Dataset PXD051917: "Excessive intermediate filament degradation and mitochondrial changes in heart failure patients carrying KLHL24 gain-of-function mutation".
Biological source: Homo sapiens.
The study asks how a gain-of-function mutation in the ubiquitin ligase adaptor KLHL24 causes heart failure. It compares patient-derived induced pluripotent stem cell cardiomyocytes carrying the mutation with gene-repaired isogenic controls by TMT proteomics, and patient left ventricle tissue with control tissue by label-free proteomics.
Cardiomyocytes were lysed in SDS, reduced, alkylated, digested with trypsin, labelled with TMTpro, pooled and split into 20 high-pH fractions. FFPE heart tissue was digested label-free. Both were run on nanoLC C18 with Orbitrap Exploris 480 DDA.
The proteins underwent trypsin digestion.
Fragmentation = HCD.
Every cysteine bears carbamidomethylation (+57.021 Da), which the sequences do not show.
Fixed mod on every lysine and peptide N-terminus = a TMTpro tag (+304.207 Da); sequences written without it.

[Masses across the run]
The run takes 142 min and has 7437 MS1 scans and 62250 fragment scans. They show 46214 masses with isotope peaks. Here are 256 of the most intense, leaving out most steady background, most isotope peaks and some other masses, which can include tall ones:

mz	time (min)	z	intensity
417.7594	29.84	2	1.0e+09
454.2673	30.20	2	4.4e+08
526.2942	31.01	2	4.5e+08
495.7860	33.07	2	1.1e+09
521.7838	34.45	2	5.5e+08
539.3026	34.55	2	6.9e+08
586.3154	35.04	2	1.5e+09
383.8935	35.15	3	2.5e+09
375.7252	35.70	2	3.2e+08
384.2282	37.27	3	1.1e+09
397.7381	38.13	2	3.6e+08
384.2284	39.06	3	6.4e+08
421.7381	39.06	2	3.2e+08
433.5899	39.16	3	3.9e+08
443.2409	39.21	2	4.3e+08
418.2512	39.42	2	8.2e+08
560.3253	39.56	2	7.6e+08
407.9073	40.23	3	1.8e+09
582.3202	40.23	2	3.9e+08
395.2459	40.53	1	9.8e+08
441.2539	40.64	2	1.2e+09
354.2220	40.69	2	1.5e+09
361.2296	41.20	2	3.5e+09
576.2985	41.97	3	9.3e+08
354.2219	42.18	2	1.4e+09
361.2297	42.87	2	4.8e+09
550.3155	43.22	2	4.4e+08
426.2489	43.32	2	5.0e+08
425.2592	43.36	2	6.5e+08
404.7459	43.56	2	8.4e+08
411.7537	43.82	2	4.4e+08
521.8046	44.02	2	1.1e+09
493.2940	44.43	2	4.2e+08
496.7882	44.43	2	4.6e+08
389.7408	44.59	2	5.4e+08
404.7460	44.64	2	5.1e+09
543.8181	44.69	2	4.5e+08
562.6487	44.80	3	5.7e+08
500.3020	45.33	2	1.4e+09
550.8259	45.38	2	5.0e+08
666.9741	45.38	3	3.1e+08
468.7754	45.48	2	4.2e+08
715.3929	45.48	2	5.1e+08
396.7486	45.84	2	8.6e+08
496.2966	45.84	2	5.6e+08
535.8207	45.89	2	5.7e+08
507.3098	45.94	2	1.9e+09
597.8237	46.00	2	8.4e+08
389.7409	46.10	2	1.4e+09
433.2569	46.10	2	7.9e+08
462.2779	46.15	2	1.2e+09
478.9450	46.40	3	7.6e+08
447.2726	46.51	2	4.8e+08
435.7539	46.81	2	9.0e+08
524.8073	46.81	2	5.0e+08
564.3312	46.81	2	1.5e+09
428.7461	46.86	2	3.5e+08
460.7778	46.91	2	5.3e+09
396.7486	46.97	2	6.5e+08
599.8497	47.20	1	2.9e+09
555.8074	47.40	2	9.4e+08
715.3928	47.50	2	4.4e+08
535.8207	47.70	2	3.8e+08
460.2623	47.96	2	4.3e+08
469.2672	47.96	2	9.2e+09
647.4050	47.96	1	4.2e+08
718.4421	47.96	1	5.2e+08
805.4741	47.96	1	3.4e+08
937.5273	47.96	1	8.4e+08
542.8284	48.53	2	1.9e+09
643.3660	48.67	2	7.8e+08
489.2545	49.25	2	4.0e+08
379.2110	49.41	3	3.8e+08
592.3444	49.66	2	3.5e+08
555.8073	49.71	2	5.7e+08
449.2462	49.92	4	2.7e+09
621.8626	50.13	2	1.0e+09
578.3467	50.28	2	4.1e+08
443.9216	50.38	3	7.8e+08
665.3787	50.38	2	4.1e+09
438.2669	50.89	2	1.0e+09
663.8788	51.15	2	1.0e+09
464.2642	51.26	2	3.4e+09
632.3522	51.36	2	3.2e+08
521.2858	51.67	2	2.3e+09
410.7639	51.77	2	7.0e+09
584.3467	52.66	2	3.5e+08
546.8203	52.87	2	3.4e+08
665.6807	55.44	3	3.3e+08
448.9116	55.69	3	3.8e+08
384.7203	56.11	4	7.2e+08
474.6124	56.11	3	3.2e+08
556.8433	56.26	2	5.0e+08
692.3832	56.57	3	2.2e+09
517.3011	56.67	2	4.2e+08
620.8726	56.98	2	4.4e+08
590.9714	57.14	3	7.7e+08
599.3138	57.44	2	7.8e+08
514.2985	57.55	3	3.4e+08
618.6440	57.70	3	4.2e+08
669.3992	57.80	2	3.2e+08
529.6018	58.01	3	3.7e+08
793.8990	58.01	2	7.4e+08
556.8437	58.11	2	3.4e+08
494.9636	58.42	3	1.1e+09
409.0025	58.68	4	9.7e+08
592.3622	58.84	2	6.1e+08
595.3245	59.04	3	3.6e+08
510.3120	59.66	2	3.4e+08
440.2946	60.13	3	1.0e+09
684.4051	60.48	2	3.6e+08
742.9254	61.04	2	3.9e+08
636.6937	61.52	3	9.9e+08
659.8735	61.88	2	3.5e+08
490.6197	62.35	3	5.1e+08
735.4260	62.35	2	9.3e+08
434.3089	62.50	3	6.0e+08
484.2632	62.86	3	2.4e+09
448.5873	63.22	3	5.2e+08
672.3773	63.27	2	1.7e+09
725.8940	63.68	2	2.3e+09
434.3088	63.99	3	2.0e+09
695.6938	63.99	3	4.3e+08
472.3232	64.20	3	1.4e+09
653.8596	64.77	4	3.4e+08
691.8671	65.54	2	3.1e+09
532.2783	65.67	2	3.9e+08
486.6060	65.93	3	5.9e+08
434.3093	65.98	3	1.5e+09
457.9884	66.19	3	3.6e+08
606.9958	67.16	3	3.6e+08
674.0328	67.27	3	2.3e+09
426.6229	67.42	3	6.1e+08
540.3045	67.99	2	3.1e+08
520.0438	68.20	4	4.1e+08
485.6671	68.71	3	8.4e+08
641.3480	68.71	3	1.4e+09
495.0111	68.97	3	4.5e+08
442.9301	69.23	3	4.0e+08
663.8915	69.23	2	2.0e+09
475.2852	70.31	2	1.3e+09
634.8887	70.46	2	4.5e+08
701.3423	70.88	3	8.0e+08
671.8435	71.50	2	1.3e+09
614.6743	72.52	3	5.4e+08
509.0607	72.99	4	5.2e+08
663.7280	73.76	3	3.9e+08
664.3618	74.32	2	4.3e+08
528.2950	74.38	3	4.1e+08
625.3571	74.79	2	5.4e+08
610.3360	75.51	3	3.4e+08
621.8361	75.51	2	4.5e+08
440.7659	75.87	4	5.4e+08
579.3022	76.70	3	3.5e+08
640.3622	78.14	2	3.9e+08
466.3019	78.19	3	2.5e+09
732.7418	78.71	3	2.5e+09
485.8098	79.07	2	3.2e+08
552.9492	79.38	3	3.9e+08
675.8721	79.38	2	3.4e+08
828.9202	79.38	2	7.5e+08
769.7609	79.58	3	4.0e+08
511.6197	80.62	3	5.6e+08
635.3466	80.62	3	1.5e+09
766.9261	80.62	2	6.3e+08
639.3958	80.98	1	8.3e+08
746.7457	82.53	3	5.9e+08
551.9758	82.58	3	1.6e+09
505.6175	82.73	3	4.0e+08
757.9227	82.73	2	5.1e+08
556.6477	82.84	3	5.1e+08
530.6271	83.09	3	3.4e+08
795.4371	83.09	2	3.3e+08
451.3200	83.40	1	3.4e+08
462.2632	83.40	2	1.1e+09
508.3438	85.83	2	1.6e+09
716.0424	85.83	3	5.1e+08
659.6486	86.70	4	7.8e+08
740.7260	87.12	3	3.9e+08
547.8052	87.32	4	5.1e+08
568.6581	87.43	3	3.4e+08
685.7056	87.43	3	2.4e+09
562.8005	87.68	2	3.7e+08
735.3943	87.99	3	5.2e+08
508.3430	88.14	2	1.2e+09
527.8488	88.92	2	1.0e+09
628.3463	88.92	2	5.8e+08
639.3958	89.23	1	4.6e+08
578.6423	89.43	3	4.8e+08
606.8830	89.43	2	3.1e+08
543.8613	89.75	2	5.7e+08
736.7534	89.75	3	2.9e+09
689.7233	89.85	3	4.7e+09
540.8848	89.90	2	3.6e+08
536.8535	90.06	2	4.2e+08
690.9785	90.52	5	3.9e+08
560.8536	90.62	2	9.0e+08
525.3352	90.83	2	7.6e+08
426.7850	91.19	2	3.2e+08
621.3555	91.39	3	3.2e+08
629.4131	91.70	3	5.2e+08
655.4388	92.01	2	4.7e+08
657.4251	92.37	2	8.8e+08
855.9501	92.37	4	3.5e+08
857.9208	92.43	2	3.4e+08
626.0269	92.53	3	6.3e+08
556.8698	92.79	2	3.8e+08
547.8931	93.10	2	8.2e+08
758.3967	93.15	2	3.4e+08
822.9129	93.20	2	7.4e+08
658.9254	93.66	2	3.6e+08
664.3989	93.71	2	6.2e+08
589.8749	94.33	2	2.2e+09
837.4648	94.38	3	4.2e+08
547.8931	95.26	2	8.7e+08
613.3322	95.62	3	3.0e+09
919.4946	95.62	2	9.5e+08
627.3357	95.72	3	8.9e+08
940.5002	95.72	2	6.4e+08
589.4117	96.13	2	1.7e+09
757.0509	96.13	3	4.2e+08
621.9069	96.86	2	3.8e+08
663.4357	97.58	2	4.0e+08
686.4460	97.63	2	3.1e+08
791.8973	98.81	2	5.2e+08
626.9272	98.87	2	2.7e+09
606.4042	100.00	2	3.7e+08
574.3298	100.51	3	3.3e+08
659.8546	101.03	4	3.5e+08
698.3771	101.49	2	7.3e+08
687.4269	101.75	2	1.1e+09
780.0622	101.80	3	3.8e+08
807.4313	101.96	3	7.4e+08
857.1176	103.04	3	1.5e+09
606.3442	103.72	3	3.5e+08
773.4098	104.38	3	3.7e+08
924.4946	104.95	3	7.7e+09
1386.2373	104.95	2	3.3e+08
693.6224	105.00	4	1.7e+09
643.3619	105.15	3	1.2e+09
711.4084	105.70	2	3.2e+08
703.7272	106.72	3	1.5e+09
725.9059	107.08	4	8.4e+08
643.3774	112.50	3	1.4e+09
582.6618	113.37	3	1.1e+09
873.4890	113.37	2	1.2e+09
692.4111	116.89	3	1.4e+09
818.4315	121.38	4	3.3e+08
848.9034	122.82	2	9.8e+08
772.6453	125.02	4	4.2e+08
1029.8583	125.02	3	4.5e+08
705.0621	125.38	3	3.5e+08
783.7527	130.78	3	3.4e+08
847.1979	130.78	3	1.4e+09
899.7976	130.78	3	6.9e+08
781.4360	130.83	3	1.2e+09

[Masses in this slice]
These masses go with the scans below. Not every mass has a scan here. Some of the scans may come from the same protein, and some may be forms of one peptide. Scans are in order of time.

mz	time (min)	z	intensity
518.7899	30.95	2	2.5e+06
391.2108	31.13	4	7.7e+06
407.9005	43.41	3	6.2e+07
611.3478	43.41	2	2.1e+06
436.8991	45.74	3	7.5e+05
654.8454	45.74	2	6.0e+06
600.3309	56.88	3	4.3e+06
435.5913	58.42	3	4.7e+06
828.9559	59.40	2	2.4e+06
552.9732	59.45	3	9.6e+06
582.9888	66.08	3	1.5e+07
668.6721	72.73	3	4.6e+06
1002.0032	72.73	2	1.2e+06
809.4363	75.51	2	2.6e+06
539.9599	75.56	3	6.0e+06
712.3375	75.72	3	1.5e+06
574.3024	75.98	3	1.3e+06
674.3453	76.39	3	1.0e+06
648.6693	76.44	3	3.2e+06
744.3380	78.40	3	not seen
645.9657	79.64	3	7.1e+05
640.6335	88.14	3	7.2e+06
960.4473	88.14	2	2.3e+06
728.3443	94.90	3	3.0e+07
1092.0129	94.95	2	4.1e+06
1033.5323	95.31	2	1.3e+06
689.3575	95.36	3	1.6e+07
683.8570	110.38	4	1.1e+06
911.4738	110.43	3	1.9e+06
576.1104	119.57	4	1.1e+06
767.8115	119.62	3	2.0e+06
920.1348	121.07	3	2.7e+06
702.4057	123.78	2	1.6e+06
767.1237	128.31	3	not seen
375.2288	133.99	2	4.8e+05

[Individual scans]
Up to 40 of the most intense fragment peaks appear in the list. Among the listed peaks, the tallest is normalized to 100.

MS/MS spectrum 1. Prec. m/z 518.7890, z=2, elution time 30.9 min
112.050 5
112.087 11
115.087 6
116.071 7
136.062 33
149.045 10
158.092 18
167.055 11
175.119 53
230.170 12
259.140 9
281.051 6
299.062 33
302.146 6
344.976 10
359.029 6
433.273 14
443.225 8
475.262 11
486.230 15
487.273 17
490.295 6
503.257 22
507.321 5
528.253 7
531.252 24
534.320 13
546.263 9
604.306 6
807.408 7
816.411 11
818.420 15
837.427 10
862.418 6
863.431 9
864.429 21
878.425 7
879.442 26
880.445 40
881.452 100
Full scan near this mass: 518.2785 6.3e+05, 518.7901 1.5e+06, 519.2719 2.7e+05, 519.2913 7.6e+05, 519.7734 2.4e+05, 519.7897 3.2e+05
Candidate sequences: {"QTPSGSR": 0.85}
From: F-box only protein 42 (FBXO42, Q6P3S6) (or a close relative)
Assignments:
112.087	immonium R-NH3
158.092	y1-NH3
175.119	y1
302.146	y3-NH3
433.273	b1
486.230	y5-NH3
503.257	y5
534.320	b2
604.306	y6

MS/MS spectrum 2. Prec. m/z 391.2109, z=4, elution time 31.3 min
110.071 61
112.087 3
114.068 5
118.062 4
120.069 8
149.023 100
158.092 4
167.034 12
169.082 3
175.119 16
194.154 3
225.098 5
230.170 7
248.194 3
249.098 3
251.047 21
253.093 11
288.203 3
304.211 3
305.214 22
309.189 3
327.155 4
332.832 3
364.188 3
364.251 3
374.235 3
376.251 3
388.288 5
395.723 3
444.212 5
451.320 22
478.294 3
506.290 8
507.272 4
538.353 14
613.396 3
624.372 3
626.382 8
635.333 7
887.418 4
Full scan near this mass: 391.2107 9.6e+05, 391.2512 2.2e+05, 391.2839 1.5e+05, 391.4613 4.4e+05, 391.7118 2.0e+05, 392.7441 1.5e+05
Candidate sequences: {"SNEHDHSK": 0.99}
From: Peptidyl-prolyl cis-trans isomerase G (PPIG, Q13427)
Assignments:
110.071	immonium H
305.214	tag ion
364.251	a1
395.723	y4(2+)
444.212	b5(2+)
451.320	y1
478.294	a2
506.290	b2
538.353	y2
635.333	b3
887.418	b5

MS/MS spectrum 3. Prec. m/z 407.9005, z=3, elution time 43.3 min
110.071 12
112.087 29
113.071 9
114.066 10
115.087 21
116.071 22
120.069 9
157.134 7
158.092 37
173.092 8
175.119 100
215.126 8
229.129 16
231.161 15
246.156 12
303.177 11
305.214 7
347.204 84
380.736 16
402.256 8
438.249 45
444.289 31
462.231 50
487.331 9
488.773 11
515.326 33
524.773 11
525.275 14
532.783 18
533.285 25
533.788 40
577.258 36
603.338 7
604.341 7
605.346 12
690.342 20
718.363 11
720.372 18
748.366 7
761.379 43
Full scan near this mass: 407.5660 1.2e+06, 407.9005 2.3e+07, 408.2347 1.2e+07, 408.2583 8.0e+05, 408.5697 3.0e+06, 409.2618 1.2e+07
Candidate sequences: {"RALDDTAR": 0.99}
From: Lamin-B1 (LMNB1, P20700)
Assignments:
112.087	immonium R-NH3
158.092	y1-NH3
173.092	internal-TA
175.119	y1
229.129	y2-NH3
231.161	b1(2+)
246.156	y2
305.214	tag ion
347.204	y3
380.736	b4(2+)
438.249	b5(2+)
462.231	y4
488.773	b6(2+)
515.326	b2-NH3
577.258	y5
690.342	y6
761.379	y7

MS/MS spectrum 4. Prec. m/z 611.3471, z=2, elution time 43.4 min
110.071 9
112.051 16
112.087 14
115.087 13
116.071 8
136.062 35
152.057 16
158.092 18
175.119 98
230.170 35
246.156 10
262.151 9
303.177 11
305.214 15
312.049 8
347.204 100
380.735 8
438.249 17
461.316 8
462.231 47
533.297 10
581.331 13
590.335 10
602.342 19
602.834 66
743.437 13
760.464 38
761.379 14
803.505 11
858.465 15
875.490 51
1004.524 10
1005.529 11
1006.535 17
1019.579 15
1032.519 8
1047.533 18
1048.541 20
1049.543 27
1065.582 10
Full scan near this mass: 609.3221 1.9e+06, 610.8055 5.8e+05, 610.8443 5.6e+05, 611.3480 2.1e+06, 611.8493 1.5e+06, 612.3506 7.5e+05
The same neutral mass as scan 3, in a different charge state and at about the same time. Shared peaks include scan 3's b4(2+), b5(2+), y1, y2, y3, y4 and y7.
Candidate sequences: {"RALDDTAR": 0.99}
From: Lamin-B1 (LMNB1, P20700)
Assignments:
112.087	immonium R-NH3
158.092	y1-NH3
175.119	y1
246.156	y2
305.214	tag ion
347.204	y3
380.735	b4(2+)
438.249	b5(2+)
461.316	b1
462.231	y4
602.342	parent-H2O(2+)
602.834	parent-NH3(2+)
743.437	b4-NH3
760.464	b4
761.379	y7
858.465	b5-NH3
875.490	b5

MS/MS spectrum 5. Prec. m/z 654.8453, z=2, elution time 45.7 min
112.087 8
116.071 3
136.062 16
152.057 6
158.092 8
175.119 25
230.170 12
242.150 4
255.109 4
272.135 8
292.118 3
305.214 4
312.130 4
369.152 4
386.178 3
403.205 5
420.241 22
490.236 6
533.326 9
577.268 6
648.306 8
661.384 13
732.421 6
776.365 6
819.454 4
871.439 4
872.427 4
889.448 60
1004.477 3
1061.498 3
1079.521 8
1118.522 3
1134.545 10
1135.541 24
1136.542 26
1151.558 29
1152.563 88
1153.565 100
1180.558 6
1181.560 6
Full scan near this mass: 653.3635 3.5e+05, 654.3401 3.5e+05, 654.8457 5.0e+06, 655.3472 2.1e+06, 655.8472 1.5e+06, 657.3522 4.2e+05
Candidate sequences: {"DLQASSGGNR": 0.99}
From: Extracellular sulfatase Sulf-1 (SULF1, Q8IWU6)
Assignments:
112.087	immonium R-NH3
158.092	y1-NH3
175.119	y1
272.135	y2-NH3
305.214	tag ion
386.178	y4-NH3
403.205	y4
420.241	b1
490.236	y5
533.326	b2
577.268	y6
648.306	y7
661.384	b3
732.421	b4
776.365	y8
819.454	b5
871.439	y9-H2O
872.427	y9-NH3
889.448	y9

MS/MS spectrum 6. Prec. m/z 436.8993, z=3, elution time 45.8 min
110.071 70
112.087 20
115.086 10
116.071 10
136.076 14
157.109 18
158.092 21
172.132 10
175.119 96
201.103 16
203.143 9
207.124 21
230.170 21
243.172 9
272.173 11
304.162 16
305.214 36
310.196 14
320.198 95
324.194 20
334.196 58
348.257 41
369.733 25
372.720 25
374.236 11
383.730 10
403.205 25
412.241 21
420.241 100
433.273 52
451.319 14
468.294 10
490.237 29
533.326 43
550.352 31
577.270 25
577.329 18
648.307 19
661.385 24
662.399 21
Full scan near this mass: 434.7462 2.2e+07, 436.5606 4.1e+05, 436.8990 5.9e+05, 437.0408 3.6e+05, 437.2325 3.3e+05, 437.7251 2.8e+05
The same neutral mass as scan 5, in a different charge state and at about the same time. Recurring here: that scan's b1, b2, b3, y1, y4, y5, y6 and y7.
Candidate sequences: {"DLQASSGGNR": 0.99}
From: Extracellular sulfatase Sulf-1 (SULF1, Q8IWU6)
Assignments:
112.087	immonium R-NH3
157.109	y1-H2O
158.092	y1-NH3
175.119	y1
305.214	tag ion
403.205	y4
420.241	b1
490.237	y5
533.326	b2
577.270	y6
648.307	y7
661.385	b3

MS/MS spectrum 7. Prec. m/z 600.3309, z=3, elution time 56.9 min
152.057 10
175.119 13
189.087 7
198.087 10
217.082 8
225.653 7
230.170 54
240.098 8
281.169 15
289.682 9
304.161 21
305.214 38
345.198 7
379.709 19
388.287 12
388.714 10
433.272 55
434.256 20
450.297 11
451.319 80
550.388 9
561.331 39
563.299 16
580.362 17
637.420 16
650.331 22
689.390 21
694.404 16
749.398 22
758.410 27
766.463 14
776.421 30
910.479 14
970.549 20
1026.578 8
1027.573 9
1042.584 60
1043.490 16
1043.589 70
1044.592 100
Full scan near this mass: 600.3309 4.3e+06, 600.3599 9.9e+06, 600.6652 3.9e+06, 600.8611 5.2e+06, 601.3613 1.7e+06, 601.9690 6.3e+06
Candidate sequences: {"QQQSISENEK": 0.99}
From: Apoptosis-stimulating of p53 protein 1 (PPP1R13B, Q96KQ4)
Assignments:
305.214	tag ion
433.272	b1
451.319	y1
561.331	b2
580.362	y2
689.390	b3
694.404	y3
758.410	b4-H2O
776.421	b4
910.479	y5

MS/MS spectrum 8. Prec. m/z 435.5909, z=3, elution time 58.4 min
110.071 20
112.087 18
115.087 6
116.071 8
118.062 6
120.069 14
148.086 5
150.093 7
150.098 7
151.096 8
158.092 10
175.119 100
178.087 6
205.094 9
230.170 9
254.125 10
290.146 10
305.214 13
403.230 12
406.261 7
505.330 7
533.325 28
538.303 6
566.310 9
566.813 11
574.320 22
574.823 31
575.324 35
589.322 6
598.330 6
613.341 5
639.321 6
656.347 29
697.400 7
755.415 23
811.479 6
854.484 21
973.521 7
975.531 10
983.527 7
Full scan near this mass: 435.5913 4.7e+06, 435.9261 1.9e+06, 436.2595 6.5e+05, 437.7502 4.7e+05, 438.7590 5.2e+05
Candidate sequences: {"EVVNRLDR": 0.98}
From: High mobility group protein 20A (HMG20A, Q9NP66)
Assignments:
112.087	immonium R-NH3
158.092	y1-NH3
175.119	y1
290.146	y2
305.214	tag ion
403.230	y3
406.261	a1
505.330	a2
533.325	b2
656.347	y5-NH3
755.415	y6-NH3
854.484	y7-NH3

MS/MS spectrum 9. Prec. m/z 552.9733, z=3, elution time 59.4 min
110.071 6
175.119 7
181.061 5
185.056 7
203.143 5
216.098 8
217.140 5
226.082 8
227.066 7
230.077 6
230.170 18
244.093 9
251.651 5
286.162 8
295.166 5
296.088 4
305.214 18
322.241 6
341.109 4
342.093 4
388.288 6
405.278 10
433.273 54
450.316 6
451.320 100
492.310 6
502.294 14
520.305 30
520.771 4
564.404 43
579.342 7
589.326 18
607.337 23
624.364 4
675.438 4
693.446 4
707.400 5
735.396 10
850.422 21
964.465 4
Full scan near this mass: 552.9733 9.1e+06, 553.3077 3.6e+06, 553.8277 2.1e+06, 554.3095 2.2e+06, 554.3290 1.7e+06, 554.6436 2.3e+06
Candidate sequences: {"QSSQDNELK": 0.99}
From: Peptidyl-prolyl cis-trans isomerase G (PPIG, Q13427)
Assignments:
216.098	internal-SQ
230.077	internal-DN
244.093	internal-QD
305.214	tag ion
405.278	a1
433.273	b1
451.320	y1
492.310	a2
502.294	b2-H2O
520.305	b2
564.404	y2
579.342	a3
589.326	b3-H2O
607.337	b3
675.438	y3-H2O
693.446	y3
707.400	a4
735.396	b4
850.422	b5
964.465	b6

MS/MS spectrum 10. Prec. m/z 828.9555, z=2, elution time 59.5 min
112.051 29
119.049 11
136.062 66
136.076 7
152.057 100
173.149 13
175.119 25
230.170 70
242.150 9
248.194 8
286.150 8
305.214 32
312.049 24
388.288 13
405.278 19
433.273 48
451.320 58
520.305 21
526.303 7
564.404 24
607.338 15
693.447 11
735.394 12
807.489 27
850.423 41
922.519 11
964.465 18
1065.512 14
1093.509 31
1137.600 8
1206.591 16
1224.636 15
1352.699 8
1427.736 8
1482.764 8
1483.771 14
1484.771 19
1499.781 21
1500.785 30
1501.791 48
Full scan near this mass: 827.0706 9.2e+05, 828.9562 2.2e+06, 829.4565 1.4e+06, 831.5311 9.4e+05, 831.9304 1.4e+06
Same neutral mass as scan 9, at another charge and at about the same time. Recurring here: that scan's b2, b3, b4, b5, b6, y1, y2 and y3.
Candidate sequences: {"QSSQDNELK": 0.99}
From: Peptidyl-prolyl cis-trans isomerase G (PPIG, Q13427)
Assignments:
305.214	tag ion
405.278	a1
433.273	b1
451.320	y1
520.305	b2
564.404	y2
607.338	b3
693.447	y3
735.394	b4
807.489	y4
850.423	b5
922.519	y5
964.465	b6
1065.512	a7
1093.509	b7
1137.600	y7
1206.591	b8
1224.636	y8

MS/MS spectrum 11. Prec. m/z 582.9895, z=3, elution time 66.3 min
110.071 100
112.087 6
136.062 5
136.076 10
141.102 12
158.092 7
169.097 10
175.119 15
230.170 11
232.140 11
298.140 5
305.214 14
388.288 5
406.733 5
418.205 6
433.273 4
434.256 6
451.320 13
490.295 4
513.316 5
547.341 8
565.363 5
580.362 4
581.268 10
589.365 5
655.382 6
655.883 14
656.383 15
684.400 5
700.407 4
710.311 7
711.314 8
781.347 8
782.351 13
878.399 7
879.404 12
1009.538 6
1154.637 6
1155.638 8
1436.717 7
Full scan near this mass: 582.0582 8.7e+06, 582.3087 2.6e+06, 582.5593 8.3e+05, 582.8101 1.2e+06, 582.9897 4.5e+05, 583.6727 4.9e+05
Candidate sequences: unidentified

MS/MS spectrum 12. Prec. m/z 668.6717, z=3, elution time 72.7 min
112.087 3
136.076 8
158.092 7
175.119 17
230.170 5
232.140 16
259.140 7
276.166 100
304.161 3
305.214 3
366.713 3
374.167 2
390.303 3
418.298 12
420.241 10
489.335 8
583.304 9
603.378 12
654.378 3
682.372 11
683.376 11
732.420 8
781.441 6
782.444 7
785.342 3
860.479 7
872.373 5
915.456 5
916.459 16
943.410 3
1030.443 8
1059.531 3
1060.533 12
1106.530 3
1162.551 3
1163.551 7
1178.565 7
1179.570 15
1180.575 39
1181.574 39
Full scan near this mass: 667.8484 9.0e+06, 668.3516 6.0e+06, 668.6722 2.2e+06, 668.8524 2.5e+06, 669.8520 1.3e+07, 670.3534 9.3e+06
Candidate sequences: {"IANEQISASSTYSDGR with an M+1 precursor": 0.99}
From: Neuropilin-2 (NRP2, O60462)
Assignments:
112.087	immonium R-NH3
136.076	immonium Y
158.092	y1-NH3
175.119	y1
232.140	y2
305.214	tag ion
390.303	a1
418.298	b1
489.335	b2
603.378	b3
732.420	b4
785.342	y7
860.479	b5
872.373	y8
943.410	y9
1030.443	y10

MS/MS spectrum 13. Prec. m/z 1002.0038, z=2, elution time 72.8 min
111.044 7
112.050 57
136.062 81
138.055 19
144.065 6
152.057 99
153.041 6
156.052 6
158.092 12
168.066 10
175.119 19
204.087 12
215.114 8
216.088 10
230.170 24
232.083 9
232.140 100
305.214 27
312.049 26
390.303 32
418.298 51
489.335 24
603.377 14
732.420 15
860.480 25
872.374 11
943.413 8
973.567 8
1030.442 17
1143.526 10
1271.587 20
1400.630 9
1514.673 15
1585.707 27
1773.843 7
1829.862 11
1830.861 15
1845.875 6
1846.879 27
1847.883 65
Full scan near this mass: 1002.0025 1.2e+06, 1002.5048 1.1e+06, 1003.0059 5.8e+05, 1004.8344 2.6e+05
Candidate sequences: {"IANEQISASSTYSDGR": 0.99}
From: Neuropilin-2 (NRP2, O60462)
Assignments:
158.092	y1-NH3
175.119	y1
215.114	y2-NH3
232.140	y2
305.214	tag ion
390.303	a1
418.298	b1
489.335	b2
603.377	b3
732.420	b4
860.480	b5
872.374	y8
943.413	y9
973.567	b6
1030.442	y10
1143.526	y11
1271.587	y12
1400.630	y13
1514.673	y14
1585.707	y15

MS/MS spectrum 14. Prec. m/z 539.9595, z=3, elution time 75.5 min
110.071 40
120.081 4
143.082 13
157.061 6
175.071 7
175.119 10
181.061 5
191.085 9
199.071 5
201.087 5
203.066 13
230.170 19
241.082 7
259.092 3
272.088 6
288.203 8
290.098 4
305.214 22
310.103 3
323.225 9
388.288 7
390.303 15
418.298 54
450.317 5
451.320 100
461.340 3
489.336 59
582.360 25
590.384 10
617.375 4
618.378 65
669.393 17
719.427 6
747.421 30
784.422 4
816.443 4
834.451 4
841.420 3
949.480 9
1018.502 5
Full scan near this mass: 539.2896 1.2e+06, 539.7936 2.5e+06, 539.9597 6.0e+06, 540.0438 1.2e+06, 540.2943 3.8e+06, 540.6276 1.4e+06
Candidate sequences: {"LAEESDSMK": 0.99}
From: Arsenite methyltransferase (AS3MT, Q9HBK9)
Assignments:
175.071	internal-SD-CO
201.087	internal-AE
203.066	internal-SD
241.082	internal-EE-H2O
259.092	internal-EE
272.088	internal-SDS-H2O
290.098	internal-SDS
305.214	tag ion
390.303	a1
418.298	b1
451.320	y1
461.340	a2
489.336	b2
582.360	y2
590.384	a3
618.378	b3
669.393	y3
719.427	a4
747.421	b4
784.422	y4
816.443	b5-H2O
834.451	b5
949.480	b6
1018.502	b7-H2O

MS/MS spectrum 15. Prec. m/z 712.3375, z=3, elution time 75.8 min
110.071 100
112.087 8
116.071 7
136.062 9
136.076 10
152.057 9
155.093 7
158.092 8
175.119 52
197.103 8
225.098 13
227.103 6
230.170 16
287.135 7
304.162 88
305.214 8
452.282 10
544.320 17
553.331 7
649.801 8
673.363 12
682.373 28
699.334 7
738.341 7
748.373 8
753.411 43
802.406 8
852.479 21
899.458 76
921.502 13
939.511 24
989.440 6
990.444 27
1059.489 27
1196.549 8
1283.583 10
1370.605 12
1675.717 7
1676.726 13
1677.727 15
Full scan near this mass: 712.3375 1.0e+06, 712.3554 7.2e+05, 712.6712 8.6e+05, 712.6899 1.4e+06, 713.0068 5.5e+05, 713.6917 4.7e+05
Candidate sequences: {"SGCRPFCEVYVGDER": 0.90}
From: Cyclin-G-associated kinase (GAK, O14976)
Assignments:
112.087	immonium R-NH3
136.076	immonium Y
158.092	y1-NH3
175.119	y1
287.135	y2-NH3
304.162	y2
305.214	tag ion
649.801	b8(2+)
699.334	b9(2+)
738.341	y6
748.373	b4-NH3
1370.605	y11
Likely co-fragmented peptide: FTEAVSHCPEEGQLAR [z=3] - y5 544.320, b2 553.331, y6 673.363, b3 682.373, b4 753.411, y7 802.406, b5 852.479, y8 899.458, b6 939.511, y9 1059.489, y10 1196.549, y11 1283.583

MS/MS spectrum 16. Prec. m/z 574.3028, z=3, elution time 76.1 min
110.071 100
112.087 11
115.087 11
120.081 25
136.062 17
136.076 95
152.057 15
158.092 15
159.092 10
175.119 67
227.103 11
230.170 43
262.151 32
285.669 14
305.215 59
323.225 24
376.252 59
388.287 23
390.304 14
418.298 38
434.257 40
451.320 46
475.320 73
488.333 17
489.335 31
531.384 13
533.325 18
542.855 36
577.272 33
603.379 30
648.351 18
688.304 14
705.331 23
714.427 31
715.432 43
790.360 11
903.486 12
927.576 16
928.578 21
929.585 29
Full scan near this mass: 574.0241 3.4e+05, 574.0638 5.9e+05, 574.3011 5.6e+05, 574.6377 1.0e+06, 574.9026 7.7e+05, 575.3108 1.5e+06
Candidate sequences: {"AVQEGNIQWESR": 0.99}
From: F-box only protein 42 (FBXO42, Q6P3S6)
Assignments:
112.087	immonium R-NH3
158.092	y1-NH3
159.092	immonium W
175.119	y1
262.151	y2
305.215	tag ion
376.252	b1
475.320	b2
577.272	y4
603.379	b3
688.304	y5-NH3
705.331	y5
903.486	b6

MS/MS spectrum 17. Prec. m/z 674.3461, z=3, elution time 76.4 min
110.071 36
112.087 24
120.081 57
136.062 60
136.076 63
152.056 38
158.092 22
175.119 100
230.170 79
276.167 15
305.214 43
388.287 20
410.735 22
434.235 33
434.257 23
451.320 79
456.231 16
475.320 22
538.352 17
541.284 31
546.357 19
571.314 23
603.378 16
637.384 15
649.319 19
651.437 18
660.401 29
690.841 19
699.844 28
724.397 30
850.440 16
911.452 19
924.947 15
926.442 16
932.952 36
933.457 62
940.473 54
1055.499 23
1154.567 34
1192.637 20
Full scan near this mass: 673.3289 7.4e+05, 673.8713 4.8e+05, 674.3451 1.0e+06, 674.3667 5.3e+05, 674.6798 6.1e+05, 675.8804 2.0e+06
Candidate sequences: {"RYQDVDSETFISTR": 0.99}
From: Threonine synthase-like 1 (THNSL1, Q8IYQ7)
Assignments:
112.087	immonium R-NH3
120.081	immonium F
136.076	immonium Y
158.092	y1-NH3
175.119	y1
276.167	y2
305.214	tag ion
434.235	b4(2+)
541.284	b6(2+)
649.319	b8(2+)
690.841	b9-H2O(2+)
699.844	b9(2+)
724.397	y6
850.440	b4-NH3
940.473	y8
1055.499	y9
1154.567	y10

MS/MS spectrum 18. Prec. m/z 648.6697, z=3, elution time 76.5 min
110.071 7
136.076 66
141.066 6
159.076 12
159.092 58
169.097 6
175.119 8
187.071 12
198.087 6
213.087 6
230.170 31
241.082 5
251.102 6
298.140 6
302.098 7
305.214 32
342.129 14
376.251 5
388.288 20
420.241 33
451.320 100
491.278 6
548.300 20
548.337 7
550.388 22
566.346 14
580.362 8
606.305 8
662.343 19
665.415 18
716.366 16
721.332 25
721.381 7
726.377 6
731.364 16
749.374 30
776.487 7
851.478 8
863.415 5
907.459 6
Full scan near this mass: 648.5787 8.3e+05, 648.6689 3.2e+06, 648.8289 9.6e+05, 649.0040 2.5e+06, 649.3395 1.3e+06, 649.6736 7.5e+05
Candidate sequences: {"N[+0.9840]QNSWGTGEDVK": 0.99}
From: Lamin-B1 (LMNB1, P20700)
Assignments:
141.066	internal-GT-H2O
159.076	internal-GT
159.092	immonium W
187.071	internal-GE
302.098	internal-GED
305.214	tag ion
420.241	b1
451.320	y1
548.300	b2
550.388	y2
662.343	b3
665.415	y3
721.381	a4
731.364	b4-H2O
749.374	b4
851.478	y5

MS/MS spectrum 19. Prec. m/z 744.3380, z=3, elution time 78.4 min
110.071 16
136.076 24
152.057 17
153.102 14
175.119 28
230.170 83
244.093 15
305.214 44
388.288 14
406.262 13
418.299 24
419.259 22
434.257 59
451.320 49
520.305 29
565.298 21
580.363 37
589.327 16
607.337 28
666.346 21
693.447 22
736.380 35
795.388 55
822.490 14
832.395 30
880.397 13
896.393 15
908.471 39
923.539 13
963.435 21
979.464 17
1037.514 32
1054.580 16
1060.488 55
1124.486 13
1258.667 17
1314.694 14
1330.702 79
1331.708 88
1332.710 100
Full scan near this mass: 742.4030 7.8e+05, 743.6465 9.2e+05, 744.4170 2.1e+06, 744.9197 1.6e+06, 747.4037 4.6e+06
Candidate sequences: {"NTSEQDQPM[+15.9949]GGWEM[+31.9898]IR": 0.50, "NTSEQDQPM[+15.9949]GGW[+31.9898]EMIR": 0.25, "NTSEQDQP[+15.9949]MGGWEM[+31.9898]IR": 0.10, "NTSEQDQPMGGW[+15.9949]EM[+31.9898]IR": 0.05}
Same sequence; the site is what is uncertain.
From: Lamin-B1 (LMNB1, P20700)
Assignments under the best match:
175.119	y1
305.214	tag ion
419.259	b1
520.305	b2
589.327	b3-H2O
607.337	b3
736.380	b4
880.397	y7
963.435	y8-CH4SO
979.464	b6
1060.488	y9-CH4SO
1124.486	y9

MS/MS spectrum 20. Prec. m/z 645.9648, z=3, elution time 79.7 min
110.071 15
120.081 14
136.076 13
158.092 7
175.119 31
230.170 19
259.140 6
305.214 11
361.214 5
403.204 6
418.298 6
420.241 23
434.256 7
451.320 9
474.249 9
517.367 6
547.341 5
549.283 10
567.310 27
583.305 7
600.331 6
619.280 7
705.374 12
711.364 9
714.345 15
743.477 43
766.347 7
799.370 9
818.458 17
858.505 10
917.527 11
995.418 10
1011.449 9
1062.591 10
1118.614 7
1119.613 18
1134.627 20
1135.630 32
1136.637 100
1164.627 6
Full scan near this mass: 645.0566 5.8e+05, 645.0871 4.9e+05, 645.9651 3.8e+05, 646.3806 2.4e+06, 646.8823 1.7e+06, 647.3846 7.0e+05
Candidate sequences: {"DFM[+15.9949]VQGGDFSEGNGR": 0.99}
From: Peptidyl-prolyl cis-trans isomerase G (PPIG, Q13427)
Assignments:
120.081	immonium F
158.092	y1-NH3
175.119	y1
305.214	tag ion
403.204	y4
420.241	b1
567.310	b2
619.280	y6
714.345	b3
766.347	y7
995.418	y10
Likely co-fragmented peptide: EDVGLVVTR [z=2] - b2 549.283, b4 705.374, y7 743.477, b5 818.458, y8 858.505, b6 917.527

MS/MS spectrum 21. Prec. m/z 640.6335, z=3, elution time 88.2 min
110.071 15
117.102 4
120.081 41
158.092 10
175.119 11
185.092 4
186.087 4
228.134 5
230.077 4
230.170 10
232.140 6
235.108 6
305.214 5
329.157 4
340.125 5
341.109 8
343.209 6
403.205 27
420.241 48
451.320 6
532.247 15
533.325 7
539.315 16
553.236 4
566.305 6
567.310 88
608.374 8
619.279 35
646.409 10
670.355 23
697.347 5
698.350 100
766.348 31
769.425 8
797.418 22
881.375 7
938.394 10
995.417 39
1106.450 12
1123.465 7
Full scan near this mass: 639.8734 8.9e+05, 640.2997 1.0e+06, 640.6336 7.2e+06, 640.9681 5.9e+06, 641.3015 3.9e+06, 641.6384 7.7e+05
Compared with scan 20, the neutral mass is about 15.99 Da lighter. Shared peaks include scan 20's b1, b2, y1, y4, y6, y7 and y10. Moved by the same mass: that scan's b3 to 698.350.
Candidate sequences: {"DFMVQGGDFSEGNGR": 0.99}
From: Peptidyl-prolyl cis-trans isomerase G (PPIG, Q13427)
Assignments:
120.081	immonium F
158.092	y1-NH3
175.119	y1
186.087	internal-QG
228.134	internal-VQ
230.077	internal-GGD
232.140	y2
235.108	internal-FS
305.214	tag ion
329.157	y3-NH3
403.205	y4
420.241	b1
532.247	y5
539.315	a2
553.236	y11-H2O(2+)
567.310	b2
619.279	y6
670.355	a3
698.350	b3
766.348	y7
769.425	a4
797.418	b4
881.375	y8
938.394	y9
995.417	y10
1106.450	y11-NH3

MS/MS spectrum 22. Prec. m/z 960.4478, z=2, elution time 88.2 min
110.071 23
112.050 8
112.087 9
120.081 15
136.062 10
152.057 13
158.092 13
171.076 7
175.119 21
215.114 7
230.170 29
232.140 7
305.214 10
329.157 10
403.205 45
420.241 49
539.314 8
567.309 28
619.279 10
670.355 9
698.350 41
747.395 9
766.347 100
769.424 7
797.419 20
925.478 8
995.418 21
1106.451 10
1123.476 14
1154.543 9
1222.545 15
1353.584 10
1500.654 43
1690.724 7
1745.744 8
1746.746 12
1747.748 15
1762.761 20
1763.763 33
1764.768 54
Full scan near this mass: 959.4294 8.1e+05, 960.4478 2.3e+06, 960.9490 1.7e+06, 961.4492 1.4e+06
Same neutral mass as scan 21, in a different charge state and at about the same time. The peaks in common include that scan's b3, b4, y1, y2, y4, y6, y7 and y10.
Candidate sequences: {"DFMVQGGDFSEGNGR": 0.99}
From: Peptidyl-prolyl cis-trans isomerase G (PPIG, Q13427)
Assignments:
112.087	immonium R-NH3
120.081	immonium F
158.092	y1-NH3
175.119	y1
215.114	y2-NH3
232.140	y2
305.214	tag ion
329.157	y3-NH3
403.205	y4
420.241	b1
539.314	a2
567.309	b2
619.279	y6
670.355	a3
698.350	b3
766.347	y7
769.424	a4
797.419	b4
925.478	b5
995.418	y10
1106.451	y11-NH3
1123.476	y11
1154.543	b8
1222.545	y12
1353.584	y13
1500.654	y14

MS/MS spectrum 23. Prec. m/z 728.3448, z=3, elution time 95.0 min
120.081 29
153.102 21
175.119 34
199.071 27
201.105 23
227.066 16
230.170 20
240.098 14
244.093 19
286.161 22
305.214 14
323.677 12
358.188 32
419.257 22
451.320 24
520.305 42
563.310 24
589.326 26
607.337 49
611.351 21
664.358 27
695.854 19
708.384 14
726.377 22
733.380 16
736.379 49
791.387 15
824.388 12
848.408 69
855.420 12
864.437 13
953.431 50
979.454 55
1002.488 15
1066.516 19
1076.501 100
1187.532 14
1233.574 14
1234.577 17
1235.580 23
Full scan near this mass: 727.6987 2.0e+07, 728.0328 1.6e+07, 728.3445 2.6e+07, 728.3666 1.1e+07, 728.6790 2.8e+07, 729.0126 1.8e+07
Candidate sequences: {"NTSEQDQPMGGWEMIR": 0.99}
From: Lamin-B1 (LMNB1, P20700)
Assignments:
175.119	y1
244.093	internal-QD
305.214	tag ion
419.257	b1
520.305	b2
589.326	b3-H2O
607.337	b3
708.384	a4
736.379	b4
791.387	y6
848.408	y7
864.437	b5
1076.501	y9

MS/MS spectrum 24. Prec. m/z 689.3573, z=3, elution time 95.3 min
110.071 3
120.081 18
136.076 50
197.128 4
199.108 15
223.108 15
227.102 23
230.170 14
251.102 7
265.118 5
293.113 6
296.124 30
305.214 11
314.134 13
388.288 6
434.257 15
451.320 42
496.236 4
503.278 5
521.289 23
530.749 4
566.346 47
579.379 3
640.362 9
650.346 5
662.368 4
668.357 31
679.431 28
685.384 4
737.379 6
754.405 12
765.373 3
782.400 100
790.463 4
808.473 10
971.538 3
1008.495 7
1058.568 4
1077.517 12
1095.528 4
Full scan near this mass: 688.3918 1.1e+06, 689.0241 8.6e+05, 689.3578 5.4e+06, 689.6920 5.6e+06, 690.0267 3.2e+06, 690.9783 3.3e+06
Candidate sequences: {"ESFNPESYELDK": 0.99}
From: Selenide, water dikinase 1 (SEPHS1, P49903)
Assignments:
120.081	immonium F
136.076	immonium Y
199.108	internal-PE-CO
223.108	internal-SY-CO
227.102	internal-PE
251.102	internal-SY
265.118	internal-YE-CO
293.113	internal-YE
296.124	internal-PES-H2O
305.214	tag ion
314.134	internal-PES
434.257	b1
451.320	y1
503.278	b2-H2O
521.289	b2
566.346	y2
640.362	a3
650.346	b3-H2O
668.357	b3
679.431	y3
754.405	a4
765.373	b4-NH3
782.400	b4
790.463	y4-H2O
808.473	y4
971.538	y5
1008.495	b6
1058.568	y6
1077.517	b7-H2O
1095.528	b7

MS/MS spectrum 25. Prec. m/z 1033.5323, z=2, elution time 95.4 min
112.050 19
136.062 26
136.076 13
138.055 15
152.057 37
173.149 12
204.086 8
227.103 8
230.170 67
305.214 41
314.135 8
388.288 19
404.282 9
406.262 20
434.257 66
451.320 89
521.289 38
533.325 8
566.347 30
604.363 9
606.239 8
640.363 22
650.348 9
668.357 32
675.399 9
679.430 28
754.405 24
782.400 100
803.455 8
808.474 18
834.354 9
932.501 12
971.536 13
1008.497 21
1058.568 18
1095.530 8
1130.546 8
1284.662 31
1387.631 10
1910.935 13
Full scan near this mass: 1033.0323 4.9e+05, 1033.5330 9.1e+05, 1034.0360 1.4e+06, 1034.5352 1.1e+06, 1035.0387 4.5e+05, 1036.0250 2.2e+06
The same neutral mass as scan 24, in a different charge state and at about the same time. Shared peaks include scan 24's b6, b7, y1, y2, y3, y4, y5 and y6.
Candidate sequences: {"ESFNPESYELDK": 0.99}
From: Selenide, water dikinase 1 (SEPHS1, P49903)
Assignments:
136.076	immonium Y
227.103	internal-PE
305.214	tag ion
314.135	internal-PES
406.262	a1
434.257	b1
451.320	y1
521.289	b2
566.347	y2
606.239	internal-PESYE
640.363	a3
650.348	b3-H2O
668.357	b3
679.430	y3
754.405	a4
782.400	b4
808.474	y4
971.536	y5
1008.497	b6
1058.568	y6
1095.530	b7
1284.662	y8
1387.631	b9

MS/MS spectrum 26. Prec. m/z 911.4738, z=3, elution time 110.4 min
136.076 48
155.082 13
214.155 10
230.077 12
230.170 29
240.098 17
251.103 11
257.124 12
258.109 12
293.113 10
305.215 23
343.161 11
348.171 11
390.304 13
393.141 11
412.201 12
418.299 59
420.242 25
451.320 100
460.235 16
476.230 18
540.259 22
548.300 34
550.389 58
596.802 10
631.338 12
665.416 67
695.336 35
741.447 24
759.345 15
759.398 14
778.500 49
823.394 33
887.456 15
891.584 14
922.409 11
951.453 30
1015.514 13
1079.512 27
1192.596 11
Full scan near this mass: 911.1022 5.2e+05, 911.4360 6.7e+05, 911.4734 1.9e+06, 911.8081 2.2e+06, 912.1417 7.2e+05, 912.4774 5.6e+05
Candidate sequences: {"DQM[+15.9949]QQQLNDYEQLLDVK": 0.99}
From: Lamin-B1 (LMNB1, P20700)
Assignments:
136.076	immonium Y
230.077	internal-ND
240.098	internal-EQ-H2O
257.124	internal-QQ
258.109	internal-EQ
293.113	internal-YE
305.215	tag ion
343.161	internal-LND
393.141	internal-NDY
420.242	b1
451.320	y1
548.300	b2
550.389	y2
631.338	b3-CH4SO
665.416	y3
695.336	b3
759.398	b4-CH4SO
778.500	y4
823.394	b4
887.456	b5-CH4SO
891.584	y5
951.453	b5
1015.514	b6-CH4SO
1079.512	b6
1192.596	b7

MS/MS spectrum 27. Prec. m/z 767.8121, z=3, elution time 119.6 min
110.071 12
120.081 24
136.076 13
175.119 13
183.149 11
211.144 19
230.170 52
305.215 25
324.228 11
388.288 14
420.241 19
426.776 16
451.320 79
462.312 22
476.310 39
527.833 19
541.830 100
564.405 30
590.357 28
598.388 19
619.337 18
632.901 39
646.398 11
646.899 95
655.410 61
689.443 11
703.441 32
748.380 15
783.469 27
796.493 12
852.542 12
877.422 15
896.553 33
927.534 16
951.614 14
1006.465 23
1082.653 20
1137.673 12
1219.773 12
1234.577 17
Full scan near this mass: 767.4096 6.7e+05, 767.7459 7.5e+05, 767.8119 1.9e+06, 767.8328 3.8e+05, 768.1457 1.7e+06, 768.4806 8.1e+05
Candidate sequences: {"DKVMPLIIQGFK": 0.99}
From: Selenide, water dikinase 1 (SEPHS1, P49903)
Assignments:
120.081	immonium F
183.149	internal-PL-CO
211.144	internal-PL
305.215	tag ion
324.228	internal-PLI
420.241	b1
426.776	b2(2+)
451.320	y1
476.310	b3(2+)
541.830	b4(2+)
590.357	b5(2+)
598.388	y2
646.899	b6(2+)
655.410	y3
703.441	b7(2+)
783.469	y4
852.542	b2
896.553	y5
951.614	b3
1082.653	b4
1219.773	y8

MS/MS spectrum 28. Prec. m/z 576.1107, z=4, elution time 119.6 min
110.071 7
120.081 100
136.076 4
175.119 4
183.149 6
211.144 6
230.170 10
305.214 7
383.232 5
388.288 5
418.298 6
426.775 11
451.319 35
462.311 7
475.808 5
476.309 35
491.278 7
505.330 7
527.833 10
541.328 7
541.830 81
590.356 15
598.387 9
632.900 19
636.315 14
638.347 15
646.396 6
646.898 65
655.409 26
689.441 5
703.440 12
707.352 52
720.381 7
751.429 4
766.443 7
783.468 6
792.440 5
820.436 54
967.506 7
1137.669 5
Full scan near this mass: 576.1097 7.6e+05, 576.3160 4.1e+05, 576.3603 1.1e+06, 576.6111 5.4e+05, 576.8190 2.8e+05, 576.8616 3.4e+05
The same neutral mass as scan 27, at another charge and at about the same time. Shared peaks include scan 27's b4(2+), b5(2+), b6(2+), b7(2+), y1, y2, y3 and y4.
Candidate sequences: {"DKVMPLIIQGFK": 0.99}
From: Selenide, water dikinase 1 (SEPHS1, P49903)
Assignments:
120.081	immonium F
183.149	internal-PL-CO
211.144	internal-PL
305.214	tag ion
426.775	b2(2+)
451.319	y1
476.309	b3(2+)
541.830	b4(2+)
590.356	b5(2+)
598.387	y2
646.898	b6(2+)
655.409	y3
703.440	b7(2+)
766.443	y4-NH3
783.468	y4

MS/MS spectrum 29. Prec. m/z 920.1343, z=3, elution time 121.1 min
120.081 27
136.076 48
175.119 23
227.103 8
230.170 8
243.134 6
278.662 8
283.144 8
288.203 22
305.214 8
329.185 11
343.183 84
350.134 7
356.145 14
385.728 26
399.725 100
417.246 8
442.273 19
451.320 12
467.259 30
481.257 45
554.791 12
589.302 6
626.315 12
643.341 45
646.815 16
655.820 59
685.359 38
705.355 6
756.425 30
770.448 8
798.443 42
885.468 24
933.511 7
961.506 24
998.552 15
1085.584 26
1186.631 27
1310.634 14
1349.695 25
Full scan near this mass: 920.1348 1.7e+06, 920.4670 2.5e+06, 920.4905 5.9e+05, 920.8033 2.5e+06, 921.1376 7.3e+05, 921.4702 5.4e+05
Candidate sequences: {"HGGELYFSDVYTSLELPEEIR": 0.99}
From: Arsenite methyltransferase (AS3MT, Q9HBK9)
Assignments:
120.081	immonium F
136.076	immonium Y
175.119	y1
227.103	internal-PE
243.134	internal-EL
278.662	b3(2+)
288.203	y2
305.214	tag ion
343.183	b4(2+)
350.134	internal-FSD
356.145	internal-PEE
399.725	b5(2+)
417.246	y3
442.273	b1
481.257	b6(2+)
554.791	b7(2+)
589.302	b8-H2O(2+)
626.315	y5-NH3
643.341	y5
646.815	b9-H2O(2+)
655.820	b9(2+)
685.359	b4
705.355	b10(2+)
756.425	y6
770.448	a5
798.443	b5
885.468	y7
933.511	a6
961.506	b6
998.552	y8
1085.584	y9
1186.631	y10
1310.634	b9
1349.695	y11

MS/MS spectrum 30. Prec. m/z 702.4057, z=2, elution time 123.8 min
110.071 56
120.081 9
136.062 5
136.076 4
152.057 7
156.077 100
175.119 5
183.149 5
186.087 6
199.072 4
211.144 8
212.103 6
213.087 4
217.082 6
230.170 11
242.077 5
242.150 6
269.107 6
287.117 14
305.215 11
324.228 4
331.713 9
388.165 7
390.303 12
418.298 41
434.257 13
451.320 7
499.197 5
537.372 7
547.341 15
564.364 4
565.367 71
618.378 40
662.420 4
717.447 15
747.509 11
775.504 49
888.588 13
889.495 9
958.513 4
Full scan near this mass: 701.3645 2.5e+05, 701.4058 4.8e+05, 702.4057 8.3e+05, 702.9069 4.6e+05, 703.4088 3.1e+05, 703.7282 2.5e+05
Candidate sequences: {"LFPLIQTMH": 0.99}
From: Polyadenylate-binding protein 4 (PABPC4, Q13310)
Assignments:
110.071	immonium H
120.081	immonium F
156.077	y1
183.149	internal-PL-CO
211.144	internal-PL
242.150	internal-IQ
269.107	y2-H2O
287.117	y2
305.215	tag ion
324.228	internal-PLI
388.165	y3
390.303	a1
418.298	b1
499.197	y4-NH3
537.372	a2
565.367	b2
662.420	b3
747.509	a4
775.504	b4
888.588	b5

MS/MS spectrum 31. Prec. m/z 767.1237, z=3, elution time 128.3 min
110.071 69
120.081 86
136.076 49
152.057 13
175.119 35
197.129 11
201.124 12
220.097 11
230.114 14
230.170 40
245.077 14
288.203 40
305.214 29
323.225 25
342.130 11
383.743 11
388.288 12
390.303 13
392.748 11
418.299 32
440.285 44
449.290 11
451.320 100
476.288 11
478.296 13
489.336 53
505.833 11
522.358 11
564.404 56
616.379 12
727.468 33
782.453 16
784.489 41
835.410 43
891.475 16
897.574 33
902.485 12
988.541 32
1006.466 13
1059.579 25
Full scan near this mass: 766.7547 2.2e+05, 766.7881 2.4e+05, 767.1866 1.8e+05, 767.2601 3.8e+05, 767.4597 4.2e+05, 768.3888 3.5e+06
Candidate sequences: {"IAPPTIISSGSMLYIK": 0.90}
From: Neuropilin-2 (NRP2, O60462)
Assignments:
136.076	immonium Y
305.214	tag ion
390.303	a1
418.299	b1
451.320	y1
489.336	b2
564.404	y2
727.468	y3
784.489	b5
897.574	b6

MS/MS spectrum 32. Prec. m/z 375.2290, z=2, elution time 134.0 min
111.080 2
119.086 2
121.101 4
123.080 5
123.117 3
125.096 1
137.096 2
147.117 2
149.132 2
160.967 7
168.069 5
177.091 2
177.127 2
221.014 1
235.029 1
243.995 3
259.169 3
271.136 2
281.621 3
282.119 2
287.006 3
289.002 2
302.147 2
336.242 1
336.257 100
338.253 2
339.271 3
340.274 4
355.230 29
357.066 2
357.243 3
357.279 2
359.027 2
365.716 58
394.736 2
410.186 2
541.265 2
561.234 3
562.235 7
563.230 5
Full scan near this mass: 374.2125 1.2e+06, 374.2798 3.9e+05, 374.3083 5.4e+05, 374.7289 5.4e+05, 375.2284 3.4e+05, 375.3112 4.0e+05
Candidate sequences: no peptide assigned

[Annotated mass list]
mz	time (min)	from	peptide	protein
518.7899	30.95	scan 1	QTPSGSR	FBXO42 (or a close relative)
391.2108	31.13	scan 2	SNEHDHSK	PPIG
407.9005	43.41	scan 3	RALDDTAR	LMNB1
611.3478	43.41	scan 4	RALDDTAR	LMNB1
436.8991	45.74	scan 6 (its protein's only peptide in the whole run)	DLQASSGGNR	SULF1 (rests on one peptide)
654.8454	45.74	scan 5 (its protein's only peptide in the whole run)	DLQASSGGNR	SULF1 (rests on one peptide)
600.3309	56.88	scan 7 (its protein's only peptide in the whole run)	QQQSISENEK	PPP1R13B (rests on one peptide)
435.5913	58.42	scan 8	EVVNRLDR	HMG20A
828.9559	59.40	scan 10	QSSQDNELK	PPIG
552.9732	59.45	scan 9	QSSQDNELK	PPIG
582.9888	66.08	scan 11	unlabelled	-
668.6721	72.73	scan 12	IANEQISASSTYSDGR with an M+1 precursor	NRP2
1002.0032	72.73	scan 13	IANEQISASSTYSDGR	NRP2
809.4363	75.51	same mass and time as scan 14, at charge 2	LAEESDSMK	AS3MT
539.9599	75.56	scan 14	LAEESDSMK	AS3MT
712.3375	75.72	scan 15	SGCRPFCEVYVGDER	GAK
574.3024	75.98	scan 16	AVQEGNIQWESR	FBXO42
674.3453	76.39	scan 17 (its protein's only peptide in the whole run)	RYQDVDSETFISTR	THNSL1 (rests on one peptide)
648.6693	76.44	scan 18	N[+0.9840]QNSWGTGEDVK	LMNB1
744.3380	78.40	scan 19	NTSEQDQPM[+15.9949]GGWEM[+31.9898]IR (site uncertain)	LMNB1
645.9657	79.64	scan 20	DFM[+15.9949]VQGGDFSEGNGR	PPIG
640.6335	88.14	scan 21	DFMVQGGDFSEGNGR	PPIG
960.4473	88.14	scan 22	DFMVQGGDFSEGNGR	PPIG
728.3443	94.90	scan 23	NTSEQDQPMGGWEMIR	LMNB1
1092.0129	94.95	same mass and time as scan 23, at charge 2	NTSEQDQPMGGWEMIR	LMNB1
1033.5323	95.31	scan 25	ESFNPESYELDK	SEPHS1
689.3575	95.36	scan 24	ESFNPESYELDK	SEPHS1
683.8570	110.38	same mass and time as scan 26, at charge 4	DQM[+15.9949]QQQLNDYEQLLDVK	LMNB1
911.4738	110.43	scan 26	DQM[+15.9949]QQQLNDYEQLLDVK	LMNB1
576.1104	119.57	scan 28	DKVMPLIIQGFK	SEPHS1
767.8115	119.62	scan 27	DKVMPLIIQGFK	SEPHS1
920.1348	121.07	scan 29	HGGELYFSDVYTSLELPEEIR	AS3MT
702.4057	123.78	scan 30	LFPLIQTMH	PABPC4
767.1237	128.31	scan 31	IAPPTIISSGSMLYIK	NRP2
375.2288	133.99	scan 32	unlabelled	-

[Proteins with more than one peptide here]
- Scans 1 and 16: 2 peptides of F-box only protein 42 (FBXO42, Q6P3S6). These scans cover residues 96-107 and 418-424 of its 717 residues. 1 of the peptides could also come from a close relative.
- Scans 2, 9, 10, 20, 21 and 22: 3 peptides of Peptidyl-prolyl cis-trans isomerase G (PPIG, Q13427). These scans cover residues 71-85, 527-534 and 694-702 of its 754 residues.
- Scans 3, 4, 18, 19, 23 and 26: 4 peptides of Lamin-B1 (LMNB1, P20700). These scans cover residues 91-98, 351-367, 458-473 and 517-528 of its 586 residues.
- Scans 12, 13 and 31: 2 peptides of Neuropilin-2 (NRP2, O60462). These scans cover residues 108-123 and 288-303 of its 931 residues.
- Scans 14 and 29: 2 peptides of Arsenite methyltransferase (AS3MT, Q9HBK9). These scans cover residues 177-197 and 349-357 of its 375 residues.
- Scans 24, 25, 27 and 28: 2 peptides of Selenide, water dikinase 1 (SEPHS1, P49903). These scans cover residues 5-16 and 138-149 of its 392 residues.